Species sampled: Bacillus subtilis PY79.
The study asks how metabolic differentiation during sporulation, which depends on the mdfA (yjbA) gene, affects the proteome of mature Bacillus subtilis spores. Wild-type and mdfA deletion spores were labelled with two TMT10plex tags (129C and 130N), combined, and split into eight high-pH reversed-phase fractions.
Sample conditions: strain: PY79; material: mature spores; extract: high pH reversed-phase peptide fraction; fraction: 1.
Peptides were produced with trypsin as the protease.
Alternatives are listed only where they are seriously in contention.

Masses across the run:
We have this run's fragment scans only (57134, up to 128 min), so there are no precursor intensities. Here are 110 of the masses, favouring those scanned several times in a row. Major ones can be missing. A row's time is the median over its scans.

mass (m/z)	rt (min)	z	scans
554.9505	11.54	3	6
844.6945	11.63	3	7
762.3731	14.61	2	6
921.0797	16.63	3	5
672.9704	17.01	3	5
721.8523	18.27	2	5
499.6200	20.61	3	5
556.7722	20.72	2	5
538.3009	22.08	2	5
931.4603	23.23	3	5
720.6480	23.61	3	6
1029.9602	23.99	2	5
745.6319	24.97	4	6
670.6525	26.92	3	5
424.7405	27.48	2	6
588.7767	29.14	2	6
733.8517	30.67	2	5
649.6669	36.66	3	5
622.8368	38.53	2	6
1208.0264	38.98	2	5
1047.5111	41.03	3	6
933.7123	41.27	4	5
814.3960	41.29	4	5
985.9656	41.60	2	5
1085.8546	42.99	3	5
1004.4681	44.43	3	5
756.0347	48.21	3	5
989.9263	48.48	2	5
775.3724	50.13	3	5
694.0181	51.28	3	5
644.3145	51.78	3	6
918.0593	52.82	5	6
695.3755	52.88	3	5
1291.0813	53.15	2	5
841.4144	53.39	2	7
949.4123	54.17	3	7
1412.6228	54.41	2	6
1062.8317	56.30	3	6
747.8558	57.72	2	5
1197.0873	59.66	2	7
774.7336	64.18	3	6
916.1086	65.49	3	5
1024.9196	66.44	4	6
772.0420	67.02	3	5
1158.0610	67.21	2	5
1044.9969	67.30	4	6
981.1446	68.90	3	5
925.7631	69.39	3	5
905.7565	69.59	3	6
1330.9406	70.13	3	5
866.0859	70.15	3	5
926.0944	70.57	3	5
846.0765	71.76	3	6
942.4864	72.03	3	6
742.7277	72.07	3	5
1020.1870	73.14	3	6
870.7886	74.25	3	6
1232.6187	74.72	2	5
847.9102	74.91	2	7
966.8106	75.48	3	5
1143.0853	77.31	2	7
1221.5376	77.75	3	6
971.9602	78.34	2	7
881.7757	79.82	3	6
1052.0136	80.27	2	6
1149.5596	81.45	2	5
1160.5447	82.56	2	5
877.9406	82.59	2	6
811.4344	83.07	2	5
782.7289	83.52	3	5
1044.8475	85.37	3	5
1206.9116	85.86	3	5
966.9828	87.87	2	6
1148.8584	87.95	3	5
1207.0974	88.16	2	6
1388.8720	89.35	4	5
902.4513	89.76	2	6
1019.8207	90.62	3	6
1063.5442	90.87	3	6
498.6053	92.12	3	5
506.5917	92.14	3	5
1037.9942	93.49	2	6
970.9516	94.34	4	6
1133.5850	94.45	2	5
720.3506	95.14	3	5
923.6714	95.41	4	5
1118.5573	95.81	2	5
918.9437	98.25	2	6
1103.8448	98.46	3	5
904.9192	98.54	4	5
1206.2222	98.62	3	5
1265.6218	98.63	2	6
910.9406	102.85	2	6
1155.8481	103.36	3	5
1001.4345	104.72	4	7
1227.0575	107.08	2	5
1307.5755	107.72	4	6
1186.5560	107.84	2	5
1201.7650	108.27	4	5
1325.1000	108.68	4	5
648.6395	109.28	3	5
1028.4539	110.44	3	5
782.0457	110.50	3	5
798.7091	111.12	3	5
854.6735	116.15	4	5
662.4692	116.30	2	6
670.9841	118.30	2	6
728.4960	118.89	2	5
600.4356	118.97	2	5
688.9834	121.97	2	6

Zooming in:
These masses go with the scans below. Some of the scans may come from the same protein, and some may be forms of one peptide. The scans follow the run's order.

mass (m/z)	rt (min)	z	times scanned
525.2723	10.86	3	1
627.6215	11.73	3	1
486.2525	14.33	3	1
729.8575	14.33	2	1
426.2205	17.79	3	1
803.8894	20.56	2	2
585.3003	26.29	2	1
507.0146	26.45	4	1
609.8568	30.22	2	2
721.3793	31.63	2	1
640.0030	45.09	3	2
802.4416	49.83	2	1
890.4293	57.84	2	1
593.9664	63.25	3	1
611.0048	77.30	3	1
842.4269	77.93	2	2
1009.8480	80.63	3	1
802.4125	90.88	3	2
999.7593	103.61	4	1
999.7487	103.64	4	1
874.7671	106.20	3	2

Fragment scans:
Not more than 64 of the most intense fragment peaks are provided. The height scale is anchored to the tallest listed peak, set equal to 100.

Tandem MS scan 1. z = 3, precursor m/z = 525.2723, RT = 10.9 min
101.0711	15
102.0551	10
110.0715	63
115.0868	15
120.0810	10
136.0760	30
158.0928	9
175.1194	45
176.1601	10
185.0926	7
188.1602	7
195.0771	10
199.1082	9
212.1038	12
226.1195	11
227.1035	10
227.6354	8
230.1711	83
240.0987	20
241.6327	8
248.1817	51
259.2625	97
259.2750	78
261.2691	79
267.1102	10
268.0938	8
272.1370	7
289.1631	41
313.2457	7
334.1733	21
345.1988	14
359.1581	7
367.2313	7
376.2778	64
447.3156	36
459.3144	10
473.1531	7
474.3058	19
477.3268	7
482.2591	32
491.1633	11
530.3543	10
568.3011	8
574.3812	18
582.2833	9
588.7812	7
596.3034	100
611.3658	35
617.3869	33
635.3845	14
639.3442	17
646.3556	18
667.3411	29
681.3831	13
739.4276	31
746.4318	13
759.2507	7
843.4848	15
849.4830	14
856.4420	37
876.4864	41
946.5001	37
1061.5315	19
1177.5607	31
Ranking:
#1 [+229.1629]-DHNAPESM[+15.9949]AK[+229.1629], probability 0.99
Ions assigned:
  376.2778 y1 +K[+229.1629]
  447.3156 y2 +A
  681.3831 y4 +SM[+15.9949]
  345.1988 b1 +[+229.1629]-D
  482.2591 b2 +H
  241.6327 b2 2+
  596.3034 b3 +N
  667.3411 b4 +A
  334.1733 b4 2+
  530.3543 y3-CH4SO
  289.1631 y3-NH3 2+
  617.3869 y4-CH4SO
  746.4318 y5-CH4SO
  843.4848 y6-CH4SO
  568.3011 a3
  639.3442 a4
  102.0551 immonium E
  110.0715 immonium H
  230.1711 whole tag

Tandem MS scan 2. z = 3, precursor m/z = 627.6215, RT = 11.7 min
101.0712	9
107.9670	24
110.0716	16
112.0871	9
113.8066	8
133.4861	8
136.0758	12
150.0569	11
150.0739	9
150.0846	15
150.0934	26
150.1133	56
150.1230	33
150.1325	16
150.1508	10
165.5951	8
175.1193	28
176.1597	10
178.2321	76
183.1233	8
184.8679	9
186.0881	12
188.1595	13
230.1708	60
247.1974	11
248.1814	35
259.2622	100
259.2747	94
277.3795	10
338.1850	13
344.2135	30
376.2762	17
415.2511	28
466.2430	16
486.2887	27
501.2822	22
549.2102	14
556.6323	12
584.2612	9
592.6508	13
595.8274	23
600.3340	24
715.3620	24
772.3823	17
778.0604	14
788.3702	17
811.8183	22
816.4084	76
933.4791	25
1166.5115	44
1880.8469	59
Ranking: not identified

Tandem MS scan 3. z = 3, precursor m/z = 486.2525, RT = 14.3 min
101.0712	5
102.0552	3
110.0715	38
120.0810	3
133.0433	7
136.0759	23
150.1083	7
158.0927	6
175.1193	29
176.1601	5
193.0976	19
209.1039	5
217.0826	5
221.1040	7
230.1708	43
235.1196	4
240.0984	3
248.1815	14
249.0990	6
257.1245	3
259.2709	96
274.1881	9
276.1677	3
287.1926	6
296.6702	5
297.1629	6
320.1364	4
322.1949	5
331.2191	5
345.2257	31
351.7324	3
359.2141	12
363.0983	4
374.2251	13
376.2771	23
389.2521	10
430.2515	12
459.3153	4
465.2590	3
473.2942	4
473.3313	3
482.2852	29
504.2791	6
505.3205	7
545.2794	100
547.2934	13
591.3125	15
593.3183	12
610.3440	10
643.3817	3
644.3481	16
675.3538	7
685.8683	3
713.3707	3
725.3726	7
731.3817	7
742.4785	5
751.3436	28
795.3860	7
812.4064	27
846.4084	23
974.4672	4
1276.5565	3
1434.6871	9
Ranking:
#1 [+229.1629]-EADVSDQHAVR via the M+1 peak, probability 0.99
Ions assigned:
  175.1193 y1 +R
  274.1881 y2 +V
  345.2257 y3 +A
  482.2852 y4 +H
  610.3440 y5 +Q
  725.3726 y6 +D
  812.4064 y7 +S
  359.2141 b1 +[+229.1629]-E
  430.2515 b2 +A
  545.2794 b3 +D
  644.3481 b4 +V
  731.3817 b5 +S
  846.4084 b6 +D
  974.4672 b7 +Q
  158.0927 y1-NH3
  465.2590 y4-NH3
  593.3183 y5-NH3
  297.1629 y5-NH3 2+
  713.3707 b5-H2O
  331.2191 a1
  209.1039 internal HA
  101.0712 immonium Q
  102.0552 immonium E
  110.0715 immonium H
  230.1708 whole tag

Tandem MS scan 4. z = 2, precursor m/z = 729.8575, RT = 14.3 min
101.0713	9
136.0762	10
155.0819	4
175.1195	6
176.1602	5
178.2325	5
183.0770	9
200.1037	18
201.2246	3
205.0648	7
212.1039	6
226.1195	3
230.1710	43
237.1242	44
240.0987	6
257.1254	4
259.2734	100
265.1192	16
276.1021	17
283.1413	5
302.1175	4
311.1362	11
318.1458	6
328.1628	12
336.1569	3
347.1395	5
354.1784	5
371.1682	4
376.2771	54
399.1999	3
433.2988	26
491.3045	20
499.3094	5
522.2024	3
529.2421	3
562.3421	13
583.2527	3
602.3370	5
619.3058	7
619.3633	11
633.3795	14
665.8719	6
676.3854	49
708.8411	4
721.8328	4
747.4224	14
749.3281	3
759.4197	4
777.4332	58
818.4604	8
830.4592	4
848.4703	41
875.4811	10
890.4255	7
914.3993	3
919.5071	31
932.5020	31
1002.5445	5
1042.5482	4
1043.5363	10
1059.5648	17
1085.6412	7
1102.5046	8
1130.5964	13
Ranking:
#1 TYAGM[+15.9949]AATGQDK[+229.1629], probability 0.99
Ions assigned:
  376.2771 y1 +K[+229.1629]
  491.3045 y2 +D
  619.3633 y3 +Q
  676.3854 y4 +G
  777.4332 y5 +T
  848.4703 y6 +A
  919.5071 y7 +A
  265.1192 b2 +TY
  336.1569 b3 +A
  602.3370 y3-NH3
  759.4197 y5-H2O
  830.4592 y6-H2O
  1002.5445 y8-CH4SO
  1059.5648 y9-CH4SO
  318.1458 b3-H2O
  522.2024 b5-H2O
  237.1242 a2
  205.0648 internal GM[+15.9949]
  276.1021 internal AGM[+15.9949]
  347.1395 internal AGM[+15.9949]A
  101.0713 immonium Q
  136.0762 immonium Y
  230.1710 whole tag

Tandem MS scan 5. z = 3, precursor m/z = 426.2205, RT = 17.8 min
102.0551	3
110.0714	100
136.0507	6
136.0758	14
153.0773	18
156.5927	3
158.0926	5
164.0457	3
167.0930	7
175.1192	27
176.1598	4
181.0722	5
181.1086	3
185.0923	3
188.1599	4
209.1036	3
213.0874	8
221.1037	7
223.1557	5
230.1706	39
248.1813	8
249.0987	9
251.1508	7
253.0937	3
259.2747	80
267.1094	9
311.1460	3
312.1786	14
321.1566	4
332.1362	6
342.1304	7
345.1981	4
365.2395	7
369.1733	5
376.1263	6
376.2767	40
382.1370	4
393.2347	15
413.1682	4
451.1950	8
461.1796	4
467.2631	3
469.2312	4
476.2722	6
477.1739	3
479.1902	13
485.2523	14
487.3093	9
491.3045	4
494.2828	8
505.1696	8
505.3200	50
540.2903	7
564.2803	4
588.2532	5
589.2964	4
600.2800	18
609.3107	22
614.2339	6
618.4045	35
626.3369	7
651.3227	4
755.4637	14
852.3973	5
Ranking:
#1 [+229.1629]-YTDQDLHR, probability 0.99
Ions assigned:
  175.1192 y1 +R
  312.1786 y2 +H
  156.5927 y2 2+
  540.2903 y4 +DL
  393.2347 b1 +[+229.1629]-Y
  494.2828 b2 +T
  609.3107 b3 +D
  852.3973 b5 +QD
  158.0926 y1-NH3
  651.3227 y5-NH3
  476.2722 b2-H2O
  365.2395 a1
  110.0714 immonium H
  136.0758 immonium Y
  230.1706 whole tag

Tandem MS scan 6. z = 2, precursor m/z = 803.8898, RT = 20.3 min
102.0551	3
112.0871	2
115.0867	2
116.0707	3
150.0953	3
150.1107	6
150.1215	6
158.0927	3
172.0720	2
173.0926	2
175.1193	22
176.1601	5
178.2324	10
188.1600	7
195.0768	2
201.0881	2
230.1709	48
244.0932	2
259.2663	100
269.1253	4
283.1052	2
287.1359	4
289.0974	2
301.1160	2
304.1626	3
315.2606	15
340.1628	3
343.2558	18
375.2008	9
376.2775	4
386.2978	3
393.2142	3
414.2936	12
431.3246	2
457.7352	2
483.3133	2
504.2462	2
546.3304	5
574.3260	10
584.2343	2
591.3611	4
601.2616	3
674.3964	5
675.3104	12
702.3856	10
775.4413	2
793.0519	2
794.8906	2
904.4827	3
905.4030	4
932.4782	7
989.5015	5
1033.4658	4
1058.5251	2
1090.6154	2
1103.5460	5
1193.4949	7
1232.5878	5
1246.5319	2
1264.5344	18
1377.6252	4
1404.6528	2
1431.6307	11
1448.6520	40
Ranking:
#1 [+229.1629]-LAC[+57.0215]QTEGNEAER, probability 0.99
Ions assigned:
  175.1193 y1 +R
  304.1626 y2 +E
  375.2008 y3 +A
  504.2462 y4 +E
  675.3104 y6 +GN
  905.4030 y8 +TE
  1033.4658 y9 +Q
  1193.4949 y10 +C[+57.0215]
  1264.5344 y11 +A
  343.2558 b1 +[+229.1629]-L
  414.2936 b2 +A
  574.3260 b3 +C[+57.0215]
  702.3856 b4 +Q
  932.4782 b6 +TE
  989.5015 b7 +G
  1103.5460 b8 +N
  1232.5878 b9 +E
  158.0927 y1-NH3
  287.1359 y2-NH3
  601.2616 y5-NH3
  1246.5319 y11-H2O
  315.2606 a1
  386.2978 a2
  546.3304 a3
  904.4827 a6
  794.8906 p-H2O 2+
  283.1052 internal EGN-H2O
  301.1160 internal EGN
  102.0551 immonium E
  112.0871 immonium R-NH3
  230.1709 whole tag

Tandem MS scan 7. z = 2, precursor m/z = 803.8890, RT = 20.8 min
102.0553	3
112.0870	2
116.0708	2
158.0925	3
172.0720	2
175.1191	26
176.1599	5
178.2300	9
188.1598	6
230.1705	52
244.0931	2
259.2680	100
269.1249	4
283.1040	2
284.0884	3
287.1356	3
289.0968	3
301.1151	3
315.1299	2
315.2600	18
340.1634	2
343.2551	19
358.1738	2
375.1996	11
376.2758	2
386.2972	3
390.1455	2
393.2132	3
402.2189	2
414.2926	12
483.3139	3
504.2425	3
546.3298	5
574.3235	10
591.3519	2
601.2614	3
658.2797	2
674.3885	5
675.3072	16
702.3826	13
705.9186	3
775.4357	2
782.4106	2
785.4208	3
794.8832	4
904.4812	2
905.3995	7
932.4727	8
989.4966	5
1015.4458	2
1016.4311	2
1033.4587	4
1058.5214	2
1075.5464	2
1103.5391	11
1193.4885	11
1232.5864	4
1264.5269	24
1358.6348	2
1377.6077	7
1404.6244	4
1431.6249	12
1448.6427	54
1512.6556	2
The same precursor as scan 6. Recurring here: scan 6's y1, y3, y4, y6, y8, y9, y10 and y11.
Ranking:
#1 [+229.1629]-LAC[+57.0215]QTEGNEAER, probability 0.99
Ions assigned:
  175.1191 y1 +R
  375.1996 y3 +AE
  504.2425 y4 +E
  675.3072 y6 +GN
  905.3995 y8 +TE
  1033.4587 y9 +Q
  1193.4885 y10 +C[+57.0215]
  1264.5269 y11 +A
  343.2551 b1 +[+229.1629]-L
  414.2926 b2 +A
  574.3235 b3 +C[+57.0215]
  702.3826 b4 +Q
  932.4727 b6 +TE
  989.4966 b7 +G
  1103.5391 b8 +N
  1232.5864 b9 +E
  158.0925 y1-NH3
  287.1356 y2-NH3
  358.1738 y3-NH3
  601.2614 y5-NH3
  658.2797 y6-NH3
  1015.4458 y9-H2O
  1016.4311 y9-NH3
  785.4208 b5-H2O
  315.2600 a1
  386.2972 a2
  546.3298 a3
  674.3885 a4
  904.4812 a6
  1075.5464 a8
  794.8832 p-H2O 2+
  172.0720 internal GN
  244.0931 internal NE
  283.1040 internal EGN-H2O
  289.0968 internal C[+57.0215]Q
  301.1151 internal EGN
  315.1299 internal NEA
  390.1455 internal C[+57.0215]QT
  102.0553 immonium E
  112.0870 immonium R-NH3
  230.1705 whole tag

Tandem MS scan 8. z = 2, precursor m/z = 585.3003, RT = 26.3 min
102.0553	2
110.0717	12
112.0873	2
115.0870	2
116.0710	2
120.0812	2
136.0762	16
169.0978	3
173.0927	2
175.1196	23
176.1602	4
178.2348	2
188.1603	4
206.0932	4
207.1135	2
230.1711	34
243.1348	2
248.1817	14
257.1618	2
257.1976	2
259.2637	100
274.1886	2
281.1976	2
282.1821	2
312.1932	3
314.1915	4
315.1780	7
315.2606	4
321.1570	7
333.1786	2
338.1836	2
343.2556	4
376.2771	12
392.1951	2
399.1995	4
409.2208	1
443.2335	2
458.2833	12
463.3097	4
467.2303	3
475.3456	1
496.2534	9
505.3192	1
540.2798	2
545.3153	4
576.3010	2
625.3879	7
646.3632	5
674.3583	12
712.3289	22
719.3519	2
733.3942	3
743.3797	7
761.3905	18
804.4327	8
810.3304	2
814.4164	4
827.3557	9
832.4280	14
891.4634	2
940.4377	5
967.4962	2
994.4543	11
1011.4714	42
Ranking:
#1 [+229.1629]-IDSESAYR, probability 0.99
Ions assigned:
  175.1196 y1 +R
  338.1836 y2 +Y
  409.2208 y3 +A
  496.2534 y4 +S
  712.3289 y6 +SE
  827.3557 y7 +D
  343.2556 b1 +[+229.1629]-I
  458.2833 b2 +D
  545.3153 b3 +S
  674.3583 b4 +E
  761.3905 b5 +S
  832.4280 b6 +A
  321.1570 y2-NH3
  392.1951 y3-NH3
  810.3304 y7-NH3
  743.3797 b5-H2O
  814.4164 b6-H2O
  315.2606 a1
  646.3632 a4
  733.3942 a5
  804.4327 a6
  576.3010 p-H2O 2+
  102.0553 immonium E
  112.0873 immonium R-NH3
  136.0762 immonium Y
  230.1711 whole tag

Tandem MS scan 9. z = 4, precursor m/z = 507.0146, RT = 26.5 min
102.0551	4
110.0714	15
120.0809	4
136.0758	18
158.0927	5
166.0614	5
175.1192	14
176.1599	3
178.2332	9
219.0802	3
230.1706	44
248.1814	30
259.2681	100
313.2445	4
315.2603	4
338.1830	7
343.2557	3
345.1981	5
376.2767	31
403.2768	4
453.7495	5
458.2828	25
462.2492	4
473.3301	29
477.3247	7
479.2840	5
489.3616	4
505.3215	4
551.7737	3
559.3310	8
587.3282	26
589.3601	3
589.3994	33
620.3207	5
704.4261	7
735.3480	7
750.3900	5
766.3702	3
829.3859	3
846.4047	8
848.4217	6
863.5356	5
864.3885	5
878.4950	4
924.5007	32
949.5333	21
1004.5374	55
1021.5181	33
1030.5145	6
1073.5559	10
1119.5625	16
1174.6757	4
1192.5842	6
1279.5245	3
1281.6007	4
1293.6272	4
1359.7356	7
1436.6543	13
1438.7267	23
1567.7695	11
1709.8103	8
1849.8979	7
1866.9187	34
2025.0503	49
Ranking:
#1 [+229.1629]-LDEYRDGNEDK[+229.1629]GR, probability 0.99
Ions assigned:
  175.1192 y1 +R
  589.3994 y3 +K[+229.1629]G
  704.4261 y4 +D
  1004.5374 y7 +GNE
  1119.5625 y8 +D
  1438.7267 y10 +YR
  1567.7695 y11 +E
  343.2557 b1 +[+229.1629]-L
  458.2828 b2 +D
  587.3282 b3 +E
  750.3900 b4 +Y
  453.7495 b5 2+ +R
  1021.5181 b6 +D
  1192.5842 b8 +GN
  1436.6543 b10 +ED
  158.0927 y1-NH3
  551.7737 y8-NH3 2+
  315.2603 a1
  559.3310 a3
  2025.0503 p
  102.0551 immonium E
  136.0758 immonium Y
  230.1706 whole tag

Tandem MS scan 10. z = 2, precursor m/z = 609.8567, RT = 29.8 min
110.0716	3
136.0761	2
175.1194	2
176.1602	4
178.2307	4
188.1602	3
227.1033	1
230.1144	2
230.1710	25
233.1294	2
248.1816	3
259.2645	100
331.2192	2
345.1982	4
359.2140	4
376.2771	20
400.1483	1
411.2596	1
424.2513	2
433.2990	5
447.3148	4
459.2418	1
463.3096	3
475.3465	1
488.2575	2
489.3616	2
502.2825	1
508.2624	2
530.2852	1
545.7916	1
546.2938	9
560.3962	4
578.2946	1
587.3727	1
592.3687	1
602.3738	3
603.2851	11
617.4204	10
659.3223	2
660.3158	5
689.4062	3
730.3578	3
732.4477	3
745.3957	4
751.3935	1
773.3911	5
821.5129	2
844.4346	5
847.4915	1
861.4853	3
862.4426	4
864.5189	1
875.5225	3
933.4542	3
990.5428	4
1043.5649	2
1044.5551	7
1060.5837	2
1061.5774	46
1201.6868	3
Ranking:
#1 [+229.1629]-DNAEALK[+229.1629], probability 0.90
Ions assigned:
  376.2771 y1 +K[+229.1629]
  489.3616 y2 +L
  560.3962 y3 +A
  345.1982 b1 +[+229.1629]-D
  459.2418 b2 +N
  659.3223 b4 +AE
  730.3578 b5 +A
  502.2825 a3
  230.1710 whole tag

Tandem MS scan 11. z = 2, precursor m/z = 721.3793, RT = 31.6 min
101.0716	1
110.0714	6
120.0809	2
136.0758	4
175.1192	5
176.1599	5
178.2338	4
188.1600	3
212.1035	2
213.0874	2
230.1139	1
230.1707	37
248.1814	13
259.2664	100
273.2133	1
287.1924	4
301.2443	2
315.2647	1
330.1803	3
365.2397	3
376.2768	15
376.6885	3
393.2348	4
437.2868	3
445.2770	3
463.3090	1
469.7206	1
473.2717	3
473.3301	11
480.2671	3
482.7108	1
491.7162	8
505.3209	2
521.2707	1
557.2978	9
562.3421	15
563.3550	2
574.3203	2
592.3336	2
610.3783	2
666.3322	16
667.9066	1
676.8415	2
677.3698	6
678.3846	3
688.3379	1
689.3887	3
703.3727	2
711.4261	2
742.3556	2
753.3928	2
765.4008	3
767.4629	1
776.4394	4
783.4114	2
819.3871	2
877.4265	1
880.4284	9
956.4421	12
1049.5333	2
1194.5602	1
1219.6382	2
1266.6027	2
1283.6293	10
Ranking:
#1 [+229.1629]-YSADVN[+0.9840]GEK[+229.1629], probability 0.99
Ions assigned:
  376.2768 y1 +K[+229.1629]
  505.3209 y2 +E
  562.3421 y3 +G
  677.3698 y4 +N[+0.9840]
  776.4394 y5 +V
  1049.5333 y8 +SAD
  393.2348 b1 +[+229.1629]-Y
  480.2671 b2 +S
  666.3322 b4 +AD
  765.4008 b5 +V
  880.4284 b6 +N[+0.9840]
  330.1803 y4-H2O 2+
  365.2397 a1
  136.0758 immonium Y
  230.1707 whole tag

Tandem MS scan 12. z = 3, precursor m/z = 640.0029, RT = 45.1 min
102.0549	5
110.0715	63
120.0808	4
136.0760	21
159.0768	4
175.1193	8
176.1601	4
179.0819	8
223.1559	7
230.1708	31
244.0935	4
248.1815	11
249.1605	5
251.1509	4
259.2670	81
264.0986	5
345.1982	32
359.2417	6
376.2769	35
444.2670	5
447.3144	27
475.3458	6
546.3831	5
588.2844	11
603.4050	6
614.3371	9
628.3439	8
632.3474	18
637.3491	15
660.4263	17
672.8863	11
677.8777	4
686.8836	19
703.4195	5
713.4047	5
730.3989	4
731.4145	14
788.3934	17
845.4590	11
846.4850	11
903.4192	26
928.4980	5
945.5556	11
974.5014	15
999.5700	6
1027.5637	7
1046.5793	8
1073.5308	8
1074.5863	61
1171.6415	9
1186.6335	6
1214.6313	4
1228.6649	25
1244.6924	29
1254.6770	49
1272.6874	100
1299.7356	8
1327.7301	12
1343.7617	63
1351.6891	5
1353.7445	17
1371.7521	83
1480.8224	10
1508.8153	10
Ranking:
#1 [+229.1629]-N[+0.9840]AGDK[+229.1629]EPTVHIYD, probability 0.95
Ions assigned:
  345.1982 b1 +[+229.1629]-N[+0.9840]
  588.2844 b4 +AGD
  1074.5863 b6 +K[+229.1629]E
  1171.6415 b7 +P
  1272.6874 b8 +T
  1371.7521 b9 +V
  1508.8153 b10 +H
  1254.6770 b8-H2O
  1353.7445 b9-H2O
  1244.6924 a8
  1343.7617 a9
  1480.8224 a10
  223.1559 internal HI-CO
  244.0935 internal AGD
  251.1509 internal HI
  102.0549 immonium E
  110.0715 immonium H
  136.0760 immonium Y
  230.1708 whole tag

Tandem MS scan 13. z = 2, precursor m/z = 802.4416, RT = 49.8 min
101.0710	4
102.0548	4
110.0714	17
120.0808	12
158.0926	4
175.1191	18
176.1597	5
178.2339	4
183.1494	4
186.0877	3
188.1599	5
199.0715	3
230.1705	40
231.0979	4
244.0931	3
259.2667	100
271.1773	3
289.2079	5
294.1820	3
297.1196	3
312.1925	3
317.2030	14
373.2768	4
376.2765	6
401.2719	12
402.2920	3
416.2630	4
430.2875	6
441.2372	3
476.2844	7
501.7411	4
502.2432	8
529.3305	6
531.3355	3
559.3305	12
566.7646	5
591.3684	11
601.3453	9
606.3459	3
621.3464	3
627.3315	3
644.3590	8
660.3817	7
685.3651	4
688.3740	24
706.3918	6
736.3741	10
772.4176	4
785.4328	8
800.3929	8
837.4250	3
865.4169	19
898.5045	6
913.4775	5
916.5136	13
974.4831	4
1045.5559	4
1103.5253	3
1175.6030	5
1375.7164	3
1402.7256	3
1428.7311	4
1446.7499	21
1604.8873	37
Ranking:
#1 [+229.1629]-SIEEPITESTIR, probability 0.99
Ions assigned:
  175.1191 y1 +R
  476.2844 y4 +STI
  916.5136 y8
  1045.5559 y9 +E
  317.2030 b1 +[+229.1629]-S
  430.2875 b2 +I
  559.3305 b3 +E
  688.3740 b4 +E
  785.4328 b5 +P
  898.5045 b6 +I
  158.0926 y1-NH3
  271.1773 y2-NH3
  289.2079 a1
  402.2920 a2
  531.3355 a3
  660.3817 a4
  294.1820 internal PIT-H2O
  312.1925 internal PIT
  441.2372 internal EPIT
  102.0548 immonium E
  230.1705 whole tag

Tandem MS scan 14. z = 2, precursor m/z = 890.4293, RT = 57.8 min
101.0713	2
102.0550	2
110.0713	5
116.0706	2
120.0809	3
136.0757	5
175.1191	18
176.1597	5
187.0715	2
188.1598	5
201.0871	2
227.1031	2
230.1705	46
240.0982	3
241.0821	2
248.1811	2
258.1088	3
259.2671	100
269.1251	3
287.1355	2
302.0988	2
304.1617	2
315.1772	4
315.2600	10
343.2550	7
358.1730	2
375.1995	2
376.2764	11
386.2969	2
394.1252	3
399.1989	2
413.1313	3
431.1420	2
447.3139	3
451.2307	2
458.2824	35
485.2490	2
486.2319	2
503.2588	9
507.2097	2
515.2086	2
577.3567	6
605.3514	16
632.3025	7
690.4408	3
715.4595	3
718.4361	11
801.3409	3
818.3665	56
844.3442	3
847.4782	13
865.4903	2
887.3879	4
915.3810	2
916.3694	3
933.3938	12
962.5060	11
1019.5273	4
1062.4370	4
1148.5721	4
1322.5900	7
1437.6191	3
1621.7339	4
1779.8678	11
Ranking:
#1 [+229.1629]-IDFIEN[+0.9840]GEEQAER, probability 0.99
Ions assigned:
  175.1191 y1 +R
  304.1617 y2 +E
  375.1995 y3 +A
  503.2588 y4 +Q
  632.3025 y5 +E
  818.3665 y7 +GE
  933.3938 y8 +N[+0.9840]
  1062.4370 y9 +E
  1322.5900 y11 +FI
  1437.6191 y12 +D
  343.2550 b1 +[+229.1629]-I
  458.2824 b2 +D
  605.3514 b3 +F
  718.4361 b4 +I
  847.4782 b5 +E
  962.5060 b6 +N[+0.9840]
  1019.5273 b7 +G
  1148.5721 b8 +E
  287.1355 y2-NH3
  358.1730 y3-NH3
  485.2490 y4-H2O
  486.2319 y4-NH3
  801.3409 y7-NH3
  915.3810 y8-H2O
  916.3694 y8-NH3
  315.2600 a1
  577.3567 a3
  690.4408 a4
  1779.8678 p
  187.0715 internal GE
  201.0871 internal AE
  240.0982 internal EQ-H2O
  258.1088 internal EQ
  302.0988 internal EN[+0.9840]G
  431.1420 internal EN[+0.9840]GE
  101.0713 immonium Q
  102.0550 immonium E
  120.0809 immonium F
  230.1705 whole tag

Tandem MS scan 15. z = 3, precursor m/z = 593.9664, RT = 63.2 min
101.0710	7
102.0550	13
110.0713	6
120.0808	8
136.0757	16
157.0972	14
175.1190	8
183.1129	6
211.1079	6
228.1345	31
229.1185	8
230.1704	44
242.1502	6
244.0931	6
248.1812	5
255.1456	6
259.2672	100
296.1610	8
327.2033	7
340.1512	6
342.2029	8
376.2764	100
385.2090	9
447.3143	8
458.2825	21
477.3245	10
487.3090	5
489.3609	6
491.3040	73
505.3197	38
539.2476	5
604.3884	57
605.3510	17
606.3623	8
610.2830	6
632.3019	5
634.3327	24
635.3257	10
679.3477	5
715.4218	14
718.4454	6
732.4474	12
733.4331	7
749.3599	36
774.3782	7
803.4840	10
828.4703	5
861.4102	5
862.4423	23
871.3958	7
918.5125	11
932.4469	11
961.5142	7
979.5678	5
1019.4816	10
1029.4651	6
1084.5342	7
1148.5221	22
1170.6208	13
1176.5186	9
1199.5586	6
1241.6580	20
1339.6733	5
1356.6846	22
Ranking:
#1 [+229.1629]-IDFIENGEEQAER via the M+1 peak, probability 0.55
#2 [+229.1629]-DINSDEVDSAEK[+229.1629], probability 0.05
More than one peptide fits the precursor and some of the fragments.
Ions assigned, taking the likeliest candidate:
  175.1190 y1 +R
  632.3019 y5
  458.2825 b2 +[+229.1629]-ID
  605.3510 b3 +F
  961.5142 b6 +IEN
  101.0710 immonium Q
  102.0550 immonium E
  120.0808 immonium F
  230.1704 whole tag

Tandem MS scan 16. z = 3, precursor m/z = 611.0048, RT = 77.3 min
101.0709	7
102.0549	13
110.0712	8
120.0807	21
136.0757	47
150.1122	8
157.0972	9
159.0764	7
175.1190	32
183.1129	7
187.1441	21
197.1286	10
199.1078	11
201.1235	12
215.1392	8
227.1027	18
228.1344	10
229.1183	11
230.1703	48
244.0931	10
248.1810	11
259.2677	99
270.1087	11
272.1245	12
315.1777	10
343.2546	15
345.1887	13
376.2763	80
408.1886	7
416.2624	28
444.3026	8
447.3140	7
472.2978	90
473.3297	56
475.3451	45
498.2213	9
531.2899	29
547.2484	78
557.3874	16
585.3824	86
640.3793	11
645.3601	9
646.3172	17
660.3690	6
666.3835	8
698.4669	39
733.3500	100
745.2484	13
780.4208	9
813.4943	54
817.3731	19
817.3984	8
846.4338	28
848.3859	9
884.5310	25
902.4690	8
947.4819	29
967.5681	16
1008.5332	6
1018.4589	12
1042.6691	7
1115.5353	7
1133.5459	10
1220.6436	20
Ranking:
#1 [+229.1629]-IEILN[+0.9840]ATLSDDQLR, probability 0.99
Ions assigned:
  175.1190 y1 +R
  416.2624 y3 +QL
  531.2899 y4 +D
  646.3172 y5 +D
  733.3500 y6 +S
  846.4338 y7 +L
  947.4819 y8 +T
  1133.5459 y10 +N[+0.9840]A
  343.2546 b1 +[+229.1629]-I
  472.2978 b2 +E
  585.3824 b3 +I
  698.4669 b4 +L
  813.4943 b5 +N[+0.9840]
  884.5310 b6 +A
  1115.5353 y10-H2O
  967.5681 b7-H2O
  444.3026 a2
  557.3874 a3
  183.1129 internal LS-H2O
  187.1441 internal TL-CO
  197.1286 internal TL-H2O
  201.1235 internal LS
  215.1392 internal TL
  229.1183 internal LN[+0.9840]
  244.0931 internal DQ
  101.0709 immonium Q
  102.0549 immonium E
  230.1703 whole tag

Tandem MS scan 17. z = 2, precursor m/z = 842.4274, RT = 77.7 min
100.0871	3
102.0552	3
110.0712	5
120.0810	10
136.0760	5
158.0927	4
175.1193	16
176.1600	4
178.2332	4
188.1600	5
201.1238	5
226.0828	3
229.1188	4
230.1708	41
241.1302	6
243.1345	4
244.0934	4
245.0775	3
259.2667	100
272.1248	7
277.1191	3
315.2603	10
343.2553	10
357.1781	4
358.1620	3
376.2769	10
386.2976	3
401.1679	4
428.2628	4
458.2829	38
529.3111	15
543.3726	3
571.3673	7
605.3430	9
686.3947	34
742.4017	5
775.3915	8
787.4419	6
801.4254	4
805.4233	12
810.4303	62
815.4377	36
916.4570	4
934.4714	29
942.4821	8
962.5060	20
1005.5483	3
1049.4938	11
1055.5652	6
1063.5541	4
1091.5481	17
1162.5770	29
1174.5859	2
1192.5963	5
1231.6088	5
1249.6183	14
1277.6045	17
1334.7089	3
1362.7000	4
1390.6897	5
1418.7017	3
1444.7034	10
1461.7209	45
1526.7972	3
Ranking:
#1 [+229.1629]-LDIDEFETGLM[+15.9949]R, probability 0.99
Ions assigned:
  175.1193 y1 +R
  343.2553 b1 +[+229.1629]-L
  458.2829 b2 +D
  571.3673 b3 +I
  686.3947 b4 +D
  815.4377 b5 +E
  962.5060 b6 +F
  1091.5481 b7 +E
  1192.5963 b8 +T
  1249.6183 b9 +G
  1362.7000 b10 +L
  158.0927 y1-NH3
  428.2628 y4-CH4SO
  529.3111 y5-CH4SO
  805.4233 y7-CH4SO
  934.4714 y8-CH4SO
  1049.4938 y9-CH4SO
  1162.5770 y10-CH4SO
  1277.6045 y11-CH4SO
  1174.5859 b8-H2O
  1231.6088 b9-H2O
  315.2603 a1
  543.3726 a3
  787.4419 a5
  1063.5541 a7
  1334.7089 a10
  810.4303 p-CH4SO 2+
  358.1620 internal IDE
  102.0552 immonium E
  120.0810 immonium F
  230.1708 whole tag

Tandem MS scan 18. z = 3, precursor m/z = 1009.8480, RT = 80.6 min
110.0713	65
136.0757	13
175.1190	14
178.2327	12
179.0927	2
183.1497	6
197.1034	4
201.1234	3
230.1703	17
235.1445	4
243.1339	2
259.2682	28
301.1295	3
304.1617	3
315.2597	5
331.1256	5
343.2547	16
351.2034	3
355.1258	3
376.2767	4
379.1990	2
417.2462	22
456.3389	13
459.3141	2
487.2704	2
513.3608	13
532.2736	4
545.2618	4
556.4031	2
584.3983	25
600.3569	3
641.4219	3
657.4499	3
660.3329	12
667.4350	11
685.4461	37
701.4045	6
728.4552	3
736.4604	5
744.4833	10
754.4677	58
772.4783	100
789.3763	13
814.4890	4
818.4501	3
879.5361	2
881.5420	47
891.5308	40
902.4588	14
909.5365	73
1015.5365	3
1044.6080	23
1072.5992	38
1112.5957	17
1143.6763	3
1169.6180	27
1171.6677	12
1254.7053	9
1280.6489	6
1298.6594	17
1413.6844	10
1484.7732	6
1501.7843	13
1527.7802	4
Ranking:
#1 [+229.1629]-LIGATSHYVTNDLDEGPIIEQDIER, probability 0.90
Ions assigned:
  175.1190 y1 +R
  304.1617 y2 +E
  417.2462 y3 +I
  532.2736 y4 +D
  660.3329 y5 +Q
  789.3763 y6 +E
  902.4588 y7 +I
  1015.5365 y8 +I
  1112.5957 y9 +P
  1169.6180 y10 +G
  1298.6594 y11 +E
  1413.6844 y12 +D
  343.2547 b1 +[+229.1629]-L
  456.3389 b2 +I
  513.3608 b3 +G
  584.3983 b4 +A
  685.4461 b5 +T
  772.4783 b6 +S
  909.5365 b7 +H
  1072.5992 b8 +Y
  1171.6677 b9 +V
  1501.7843 b12 +TND
  1280.6489 y11-H2O
  667.4350 b5-H2O
  754.4677 b6-H2O
  891.5308 b7-H2O
  1254.7053 b10-H2O
  1484.7732 b12-NH3
  315.2597 a1
  556.4031 a4
  657.4499 a5
  744.4833 a6
  881.5420 a7
  1044.6080 a8
  1143.6763 a9
  201.1234 internal VT
  243.1339 internal IE
  301.1295 internal HY
  331.1256 internal TND
  110.0713 immonium H
  136.0757 immonium Y
  230.1703 whole tag
Likely co-fragmented peptide: [+229.1629]-GAEITISASGADENDALNALEETM[+15.9949]K[+229.1629], charge 3, m/z 1008.84; its peaks: y1 376.2767, b3 487.2704, b4 600.3569, b5 701.4045, b6 814.4890

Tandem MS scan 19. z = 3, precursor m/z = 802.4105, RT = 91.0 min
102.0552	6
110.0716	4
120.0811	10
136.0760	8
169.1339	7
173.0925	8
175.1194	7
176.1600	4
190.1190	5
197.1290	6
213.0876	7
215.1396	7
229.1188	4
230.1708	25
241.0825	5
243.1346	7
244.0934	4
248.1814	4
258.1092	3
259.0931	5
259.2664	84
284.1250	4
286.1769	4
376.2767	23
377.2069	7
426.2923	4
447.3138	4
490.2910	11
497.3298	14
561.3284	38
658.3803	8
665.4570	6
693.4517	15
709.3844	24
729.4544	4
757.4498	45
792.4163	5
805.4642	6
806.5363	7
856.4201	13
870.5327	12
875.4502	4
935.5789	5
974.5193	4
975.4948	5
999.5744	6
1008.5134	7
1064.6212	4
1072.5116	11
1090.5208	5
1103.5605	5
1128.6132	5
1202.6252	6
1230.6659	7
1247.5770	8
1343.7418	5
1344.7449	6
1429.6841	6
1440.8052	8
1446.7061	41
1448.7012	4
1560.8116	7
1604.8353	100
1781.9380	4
Ranking:
#1 [+229.1629]-VQHDM[+15.9949]FSIVEVTEEVIER, probability 0.90
Ions assigned:
  175.1194 y1 +R
  875.4502 y7
  974.5193 y8 +V
  1103.5605 y9 +E
  1202.6252 y10 +V
  709.3844 b4
  856.4201 b5 +M[+15.9949]
  1090.5208 b7 +FS
  792.4163 b5-CH4SO
  1072.5116 b7-H2O
  102.0552 immonium E
  110.0716 immonium H
  120.0811 immonium F
  230.1708 whole tag

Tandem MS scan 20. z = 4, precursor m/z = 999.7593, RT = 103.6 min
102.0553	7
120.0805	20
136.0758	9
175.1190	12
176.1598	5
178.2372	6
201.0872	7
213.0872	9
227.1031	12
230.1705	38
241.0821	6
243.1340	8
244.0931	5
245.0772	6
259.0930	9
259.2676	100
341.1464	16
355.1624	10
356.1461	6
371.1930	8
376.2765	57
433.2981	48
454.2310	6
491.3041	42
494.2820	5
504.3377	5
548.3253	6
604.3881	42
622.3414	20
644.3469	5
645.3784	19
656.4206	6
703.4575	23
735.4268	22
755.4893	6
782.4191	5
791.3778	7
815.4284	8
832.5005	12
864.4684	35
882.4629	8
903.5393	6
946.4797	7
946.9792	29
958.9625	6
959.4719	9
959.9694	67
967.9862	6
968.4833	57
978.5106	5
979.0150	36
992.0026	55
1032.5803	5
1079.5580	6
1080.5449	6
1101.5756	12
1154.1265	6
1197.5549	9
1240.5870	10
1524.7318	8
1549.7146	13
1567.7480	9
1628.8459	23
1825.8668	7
Ranking:
#1 [+229.1629]-TYQLENTC[+57.0215]FATINPEQPDQLLEEEAEVIDK[+229.1629], probability 0.90
Ions assigned:
  376.2765 y1 +K[+229.1629]
  491.3041 y2 +D
  604.3881 y3 +I
  703.4575 y4 +V
  832.5005 y5 +E
  903.5393 y6 +A
  1032.5803 y7 +E
  494.2820 b2 +[+229.1629]-TY
  622.3414 b3 +Q
  735.4268 b4 +L
  864.4684 b5 +E
  978.5106 b6 +N
  1079.5580 b7 +T
  341.1464 internal NPE
  355.1624 internal PEQ
  371.1930 internal QLE
  454.2310 internal INPE
  102.0553 immonium E
  120.0805 immonium F
  136.0758 immonium Y
  230.1705 whole tag

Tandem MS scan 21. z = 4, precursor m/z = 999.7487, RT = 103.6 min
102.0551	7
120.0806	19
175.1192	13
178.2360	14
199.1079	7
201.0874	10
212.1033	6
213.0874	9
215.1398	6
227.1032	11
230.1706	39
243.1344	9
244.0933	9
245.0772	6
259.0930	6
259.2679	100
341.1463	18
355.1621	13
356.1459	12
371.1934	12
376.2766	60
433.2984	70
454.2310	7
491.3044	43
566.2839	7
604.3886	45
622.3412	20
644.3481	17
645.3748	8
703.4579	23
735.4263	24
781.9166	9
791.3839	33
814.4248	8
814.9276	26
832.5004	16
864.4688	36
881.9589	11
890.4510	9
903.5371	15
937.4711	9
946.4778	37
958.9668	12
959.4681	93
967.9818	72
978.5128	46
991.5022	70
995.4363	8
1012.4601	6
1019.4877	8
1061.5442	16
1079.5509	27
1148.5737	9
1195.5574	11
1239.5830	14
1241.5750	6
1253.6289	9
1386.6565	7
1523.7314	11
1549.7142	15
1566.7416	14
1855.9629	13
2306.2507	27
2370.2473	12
The same precursor as scan 20 and at about the same time. The peaks in common include scan 20's b6, b7, y1, y2, y3, y4, y5 and y6.
Ranking:
#1 [+229.1629]-TYQLENTC[+57.0215]FATINPEQPDQLLEEEAEVIDK[+229.1629], probability 0.90
Ions assigned:
  376.2766 y1 +K[+229.1629]
  491.3044 y2 +D
  604.3886 y3 +I
  703.4579 y4 +V
  832.5004 y5 +E
  903.5371 y6 +A
  622.3412 b3 +[+229.1629]-TYQ
  735.4263 b4 +L
  864.4688 b5 +E
  978.5128 b6 +N
  1079.5509 b7 +T
  1239.5830 b8 +C[+57.0215]
  1386.6565 b9 +F
  1061.5442 b7-H2O
  341.1463 internal NPE
  355.1621 internal PEQ
  371.1934 internal QLE
  454.2310 internal INPE
  102.0551 immonium E
  120.0806 immonium F
  230.1706 whole tag

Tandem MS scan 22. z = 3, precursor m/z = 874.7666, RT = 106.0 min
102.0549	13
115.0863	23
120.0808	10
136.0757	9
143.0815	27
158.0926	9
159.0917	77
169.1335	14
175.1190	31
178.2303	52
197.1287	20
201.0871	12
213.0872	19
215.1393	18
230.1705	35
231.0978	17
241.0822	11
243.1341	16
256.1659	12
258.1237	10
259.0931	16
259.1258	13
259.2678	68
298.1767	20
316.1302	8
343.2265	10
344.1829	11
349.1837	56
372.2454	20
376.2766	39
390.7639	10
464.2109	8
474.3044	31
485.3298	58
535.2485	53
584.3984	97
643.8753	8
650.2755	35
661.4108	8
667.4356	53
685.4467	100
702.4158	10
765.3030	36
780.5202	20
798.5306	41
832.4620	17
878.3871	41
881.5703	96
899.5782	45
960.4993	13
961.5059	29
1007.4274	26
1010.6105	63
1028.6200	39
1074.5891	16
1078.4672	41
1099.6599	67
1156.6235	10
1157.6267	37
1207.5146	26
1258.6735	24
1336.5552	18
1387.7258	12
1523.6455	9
Ranking:
#1 [+229.1629]-AALVTLTEAWEEAELDDADSSR via the M+1 peak, probability 0.99
Ions assigned:
  175.1190 y1 +R
  349.1837 y3 +SS
  464.2109 y4 +D
  535.2485 y5 +A
  650.2755 y6 +D
  765.3030 y7 +D
  878.3871 y8 +L
  1007.4274 y9 +E
  1078.4672 y10 +A
  1207.5146 y11 +E
  1336.5552 y12 +E
  372.2454 b2 +[+229.1629]-AA
  485.3298 b3 +L
  584.3984 b4 +V
  685.4467 b5 +T
  798.5306 b6 +L
  899.5782 b7 +T
  1028.6200 b8 +E
  1099.6599 b9 +A
  158.0926 y1-NH3
  259.1258 y5-H2O 2+
  667.4356 b5-H2O
  780.5202 b6-H2O
  881.5703 b7-H2O
  1010.6105 b8-H2O
  197.1287 internal TL-H2O
  201.0871 internal EA
  213.0872 internal TE-H2O
  215.1393 internal TL
  231.0978 internal TE
  241.0822 internal EE-H2O
  243.1341 internal EL
  258.1237 internal AW
  259.0931 internal EE
  316.1302 internal WE
  344.1829 internal LTE
  102.0549 immonium E
  159.0917 immonium W
  230.1705 whole tag

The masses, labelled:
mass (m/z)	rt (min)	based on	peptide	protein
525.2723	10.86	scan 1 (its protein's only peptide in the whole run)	[+229.1629]-DHNAPESM[+15.9949]AK[+229.1629]	ydgF (rests on one peptide)
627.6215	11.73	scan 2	unlabelled	-
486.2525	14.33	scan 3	[+229.1629]-EADVSDQHAVR via the M+1 peak	pksJ
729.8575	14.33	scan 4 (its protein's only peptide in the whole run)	TYAGM[+15.9949]AATGQDK[+229.1629]	argD (rests on one peptide)
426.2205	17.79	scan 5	[+229.1629]-YTDQDLHR	pksJ
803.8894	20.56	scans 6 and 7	[+229.1629]-LAC[+57.0215]QTEGNEAER	yjbL
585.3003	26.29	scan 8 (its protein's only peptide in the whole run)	[+229.1629]-IDSESAYR	liaH (rests on one peptide)
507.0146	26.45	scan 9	[+229.1629]-LDEYRDGNEDK[+229.1629]GR	purU
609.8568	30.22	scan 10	[+229.1629]-DNAEALK[+229.1629]	purU
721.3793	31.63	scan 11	[+229.1629]-YSADVN[+0.9840]GEK[+229.1629]	cssS
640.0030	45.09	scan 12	[+229.1629]-N[+0.9840]AGDK[+229.1629]EPTVHIYD	yerH
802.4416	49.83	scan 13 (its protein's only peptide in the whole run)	[+229.1629]-SIEEPITESTIR	yfkQ (rests on one peptide)
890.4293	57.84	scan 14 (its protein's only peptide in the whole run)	[+229.1629]-IDFIEN[+0.9840]GEEQAER	helD (rests on one peptide)
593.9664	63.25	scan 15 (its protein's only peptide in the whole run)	[+229.1629]-IDFIENGEEQAER via the M+1 peak (uncertain)	helD, if the peptide is right (rests on one peptide)
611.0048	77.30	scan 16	[+229.1629]-IEILN[+0.9840]ATLSDDQLR	yjbL
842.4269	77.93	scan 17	[+229.1629]-LDIDEFETGLM[+15.9949]R	yerH
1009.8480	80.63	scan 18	[+229.1629]-LIGATSHYVTNDLDEGPIIEQDIER	purU
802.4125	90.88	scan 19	[+229.1629]-VQHDM[+15.9949]FSIVEVTEEVIER	cssS
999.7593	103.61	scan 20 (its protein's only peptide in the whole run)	[+229.1629]-TYQLENTC[+57.0215]FATINPEQPDQLLEEEAEVIDK[+229.1629]	fbp (rests on one peptide)
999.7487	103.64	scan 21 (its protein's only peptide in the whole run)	[+229.1629]-TYQLENTC[+57.0215]FATINPEQPDQLLEEEAEVIDK[+229.1629]	fbp (rests on one peptide)
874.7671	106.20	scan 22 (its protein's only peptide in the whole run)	[+229.1629]-AALVTLTEAWEEAELDDADSSR via the M+1 peak	pksF (rests on one peptide)

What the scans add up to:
- Scans 3 and 5: 2 peptides of Polyketide synthase PksJ (pksJ, P40806). These scans cover residues 2908-2918 and 3823-3830 of its 5043 residues.
- Scans 6, 7 and 16: 2 peptides of UPF0738 protein YjbL (yjbL, O31610). These scans cover residues 5-30 of its 122 residues.
- Scans 9, 10 and 18: 3 peptides of Formyltetrahydrofolate deformylase (purU, O34990). These scans cover residues 9-21, 231-255 and 260-266 of its 300 residues.
- Scans 11 and 19: 2 peptides of Sensor histidine kinase CssS (cssS, O32193). These scans cover residues 121-129 and 311-328 of its 451 residues.
- Scans 12 and 17: 2 peptides of Uncharacterized lipoprotein YerH (yerH, O34629). These scans cover residues 77-88 and 384-396 of its 396 residues.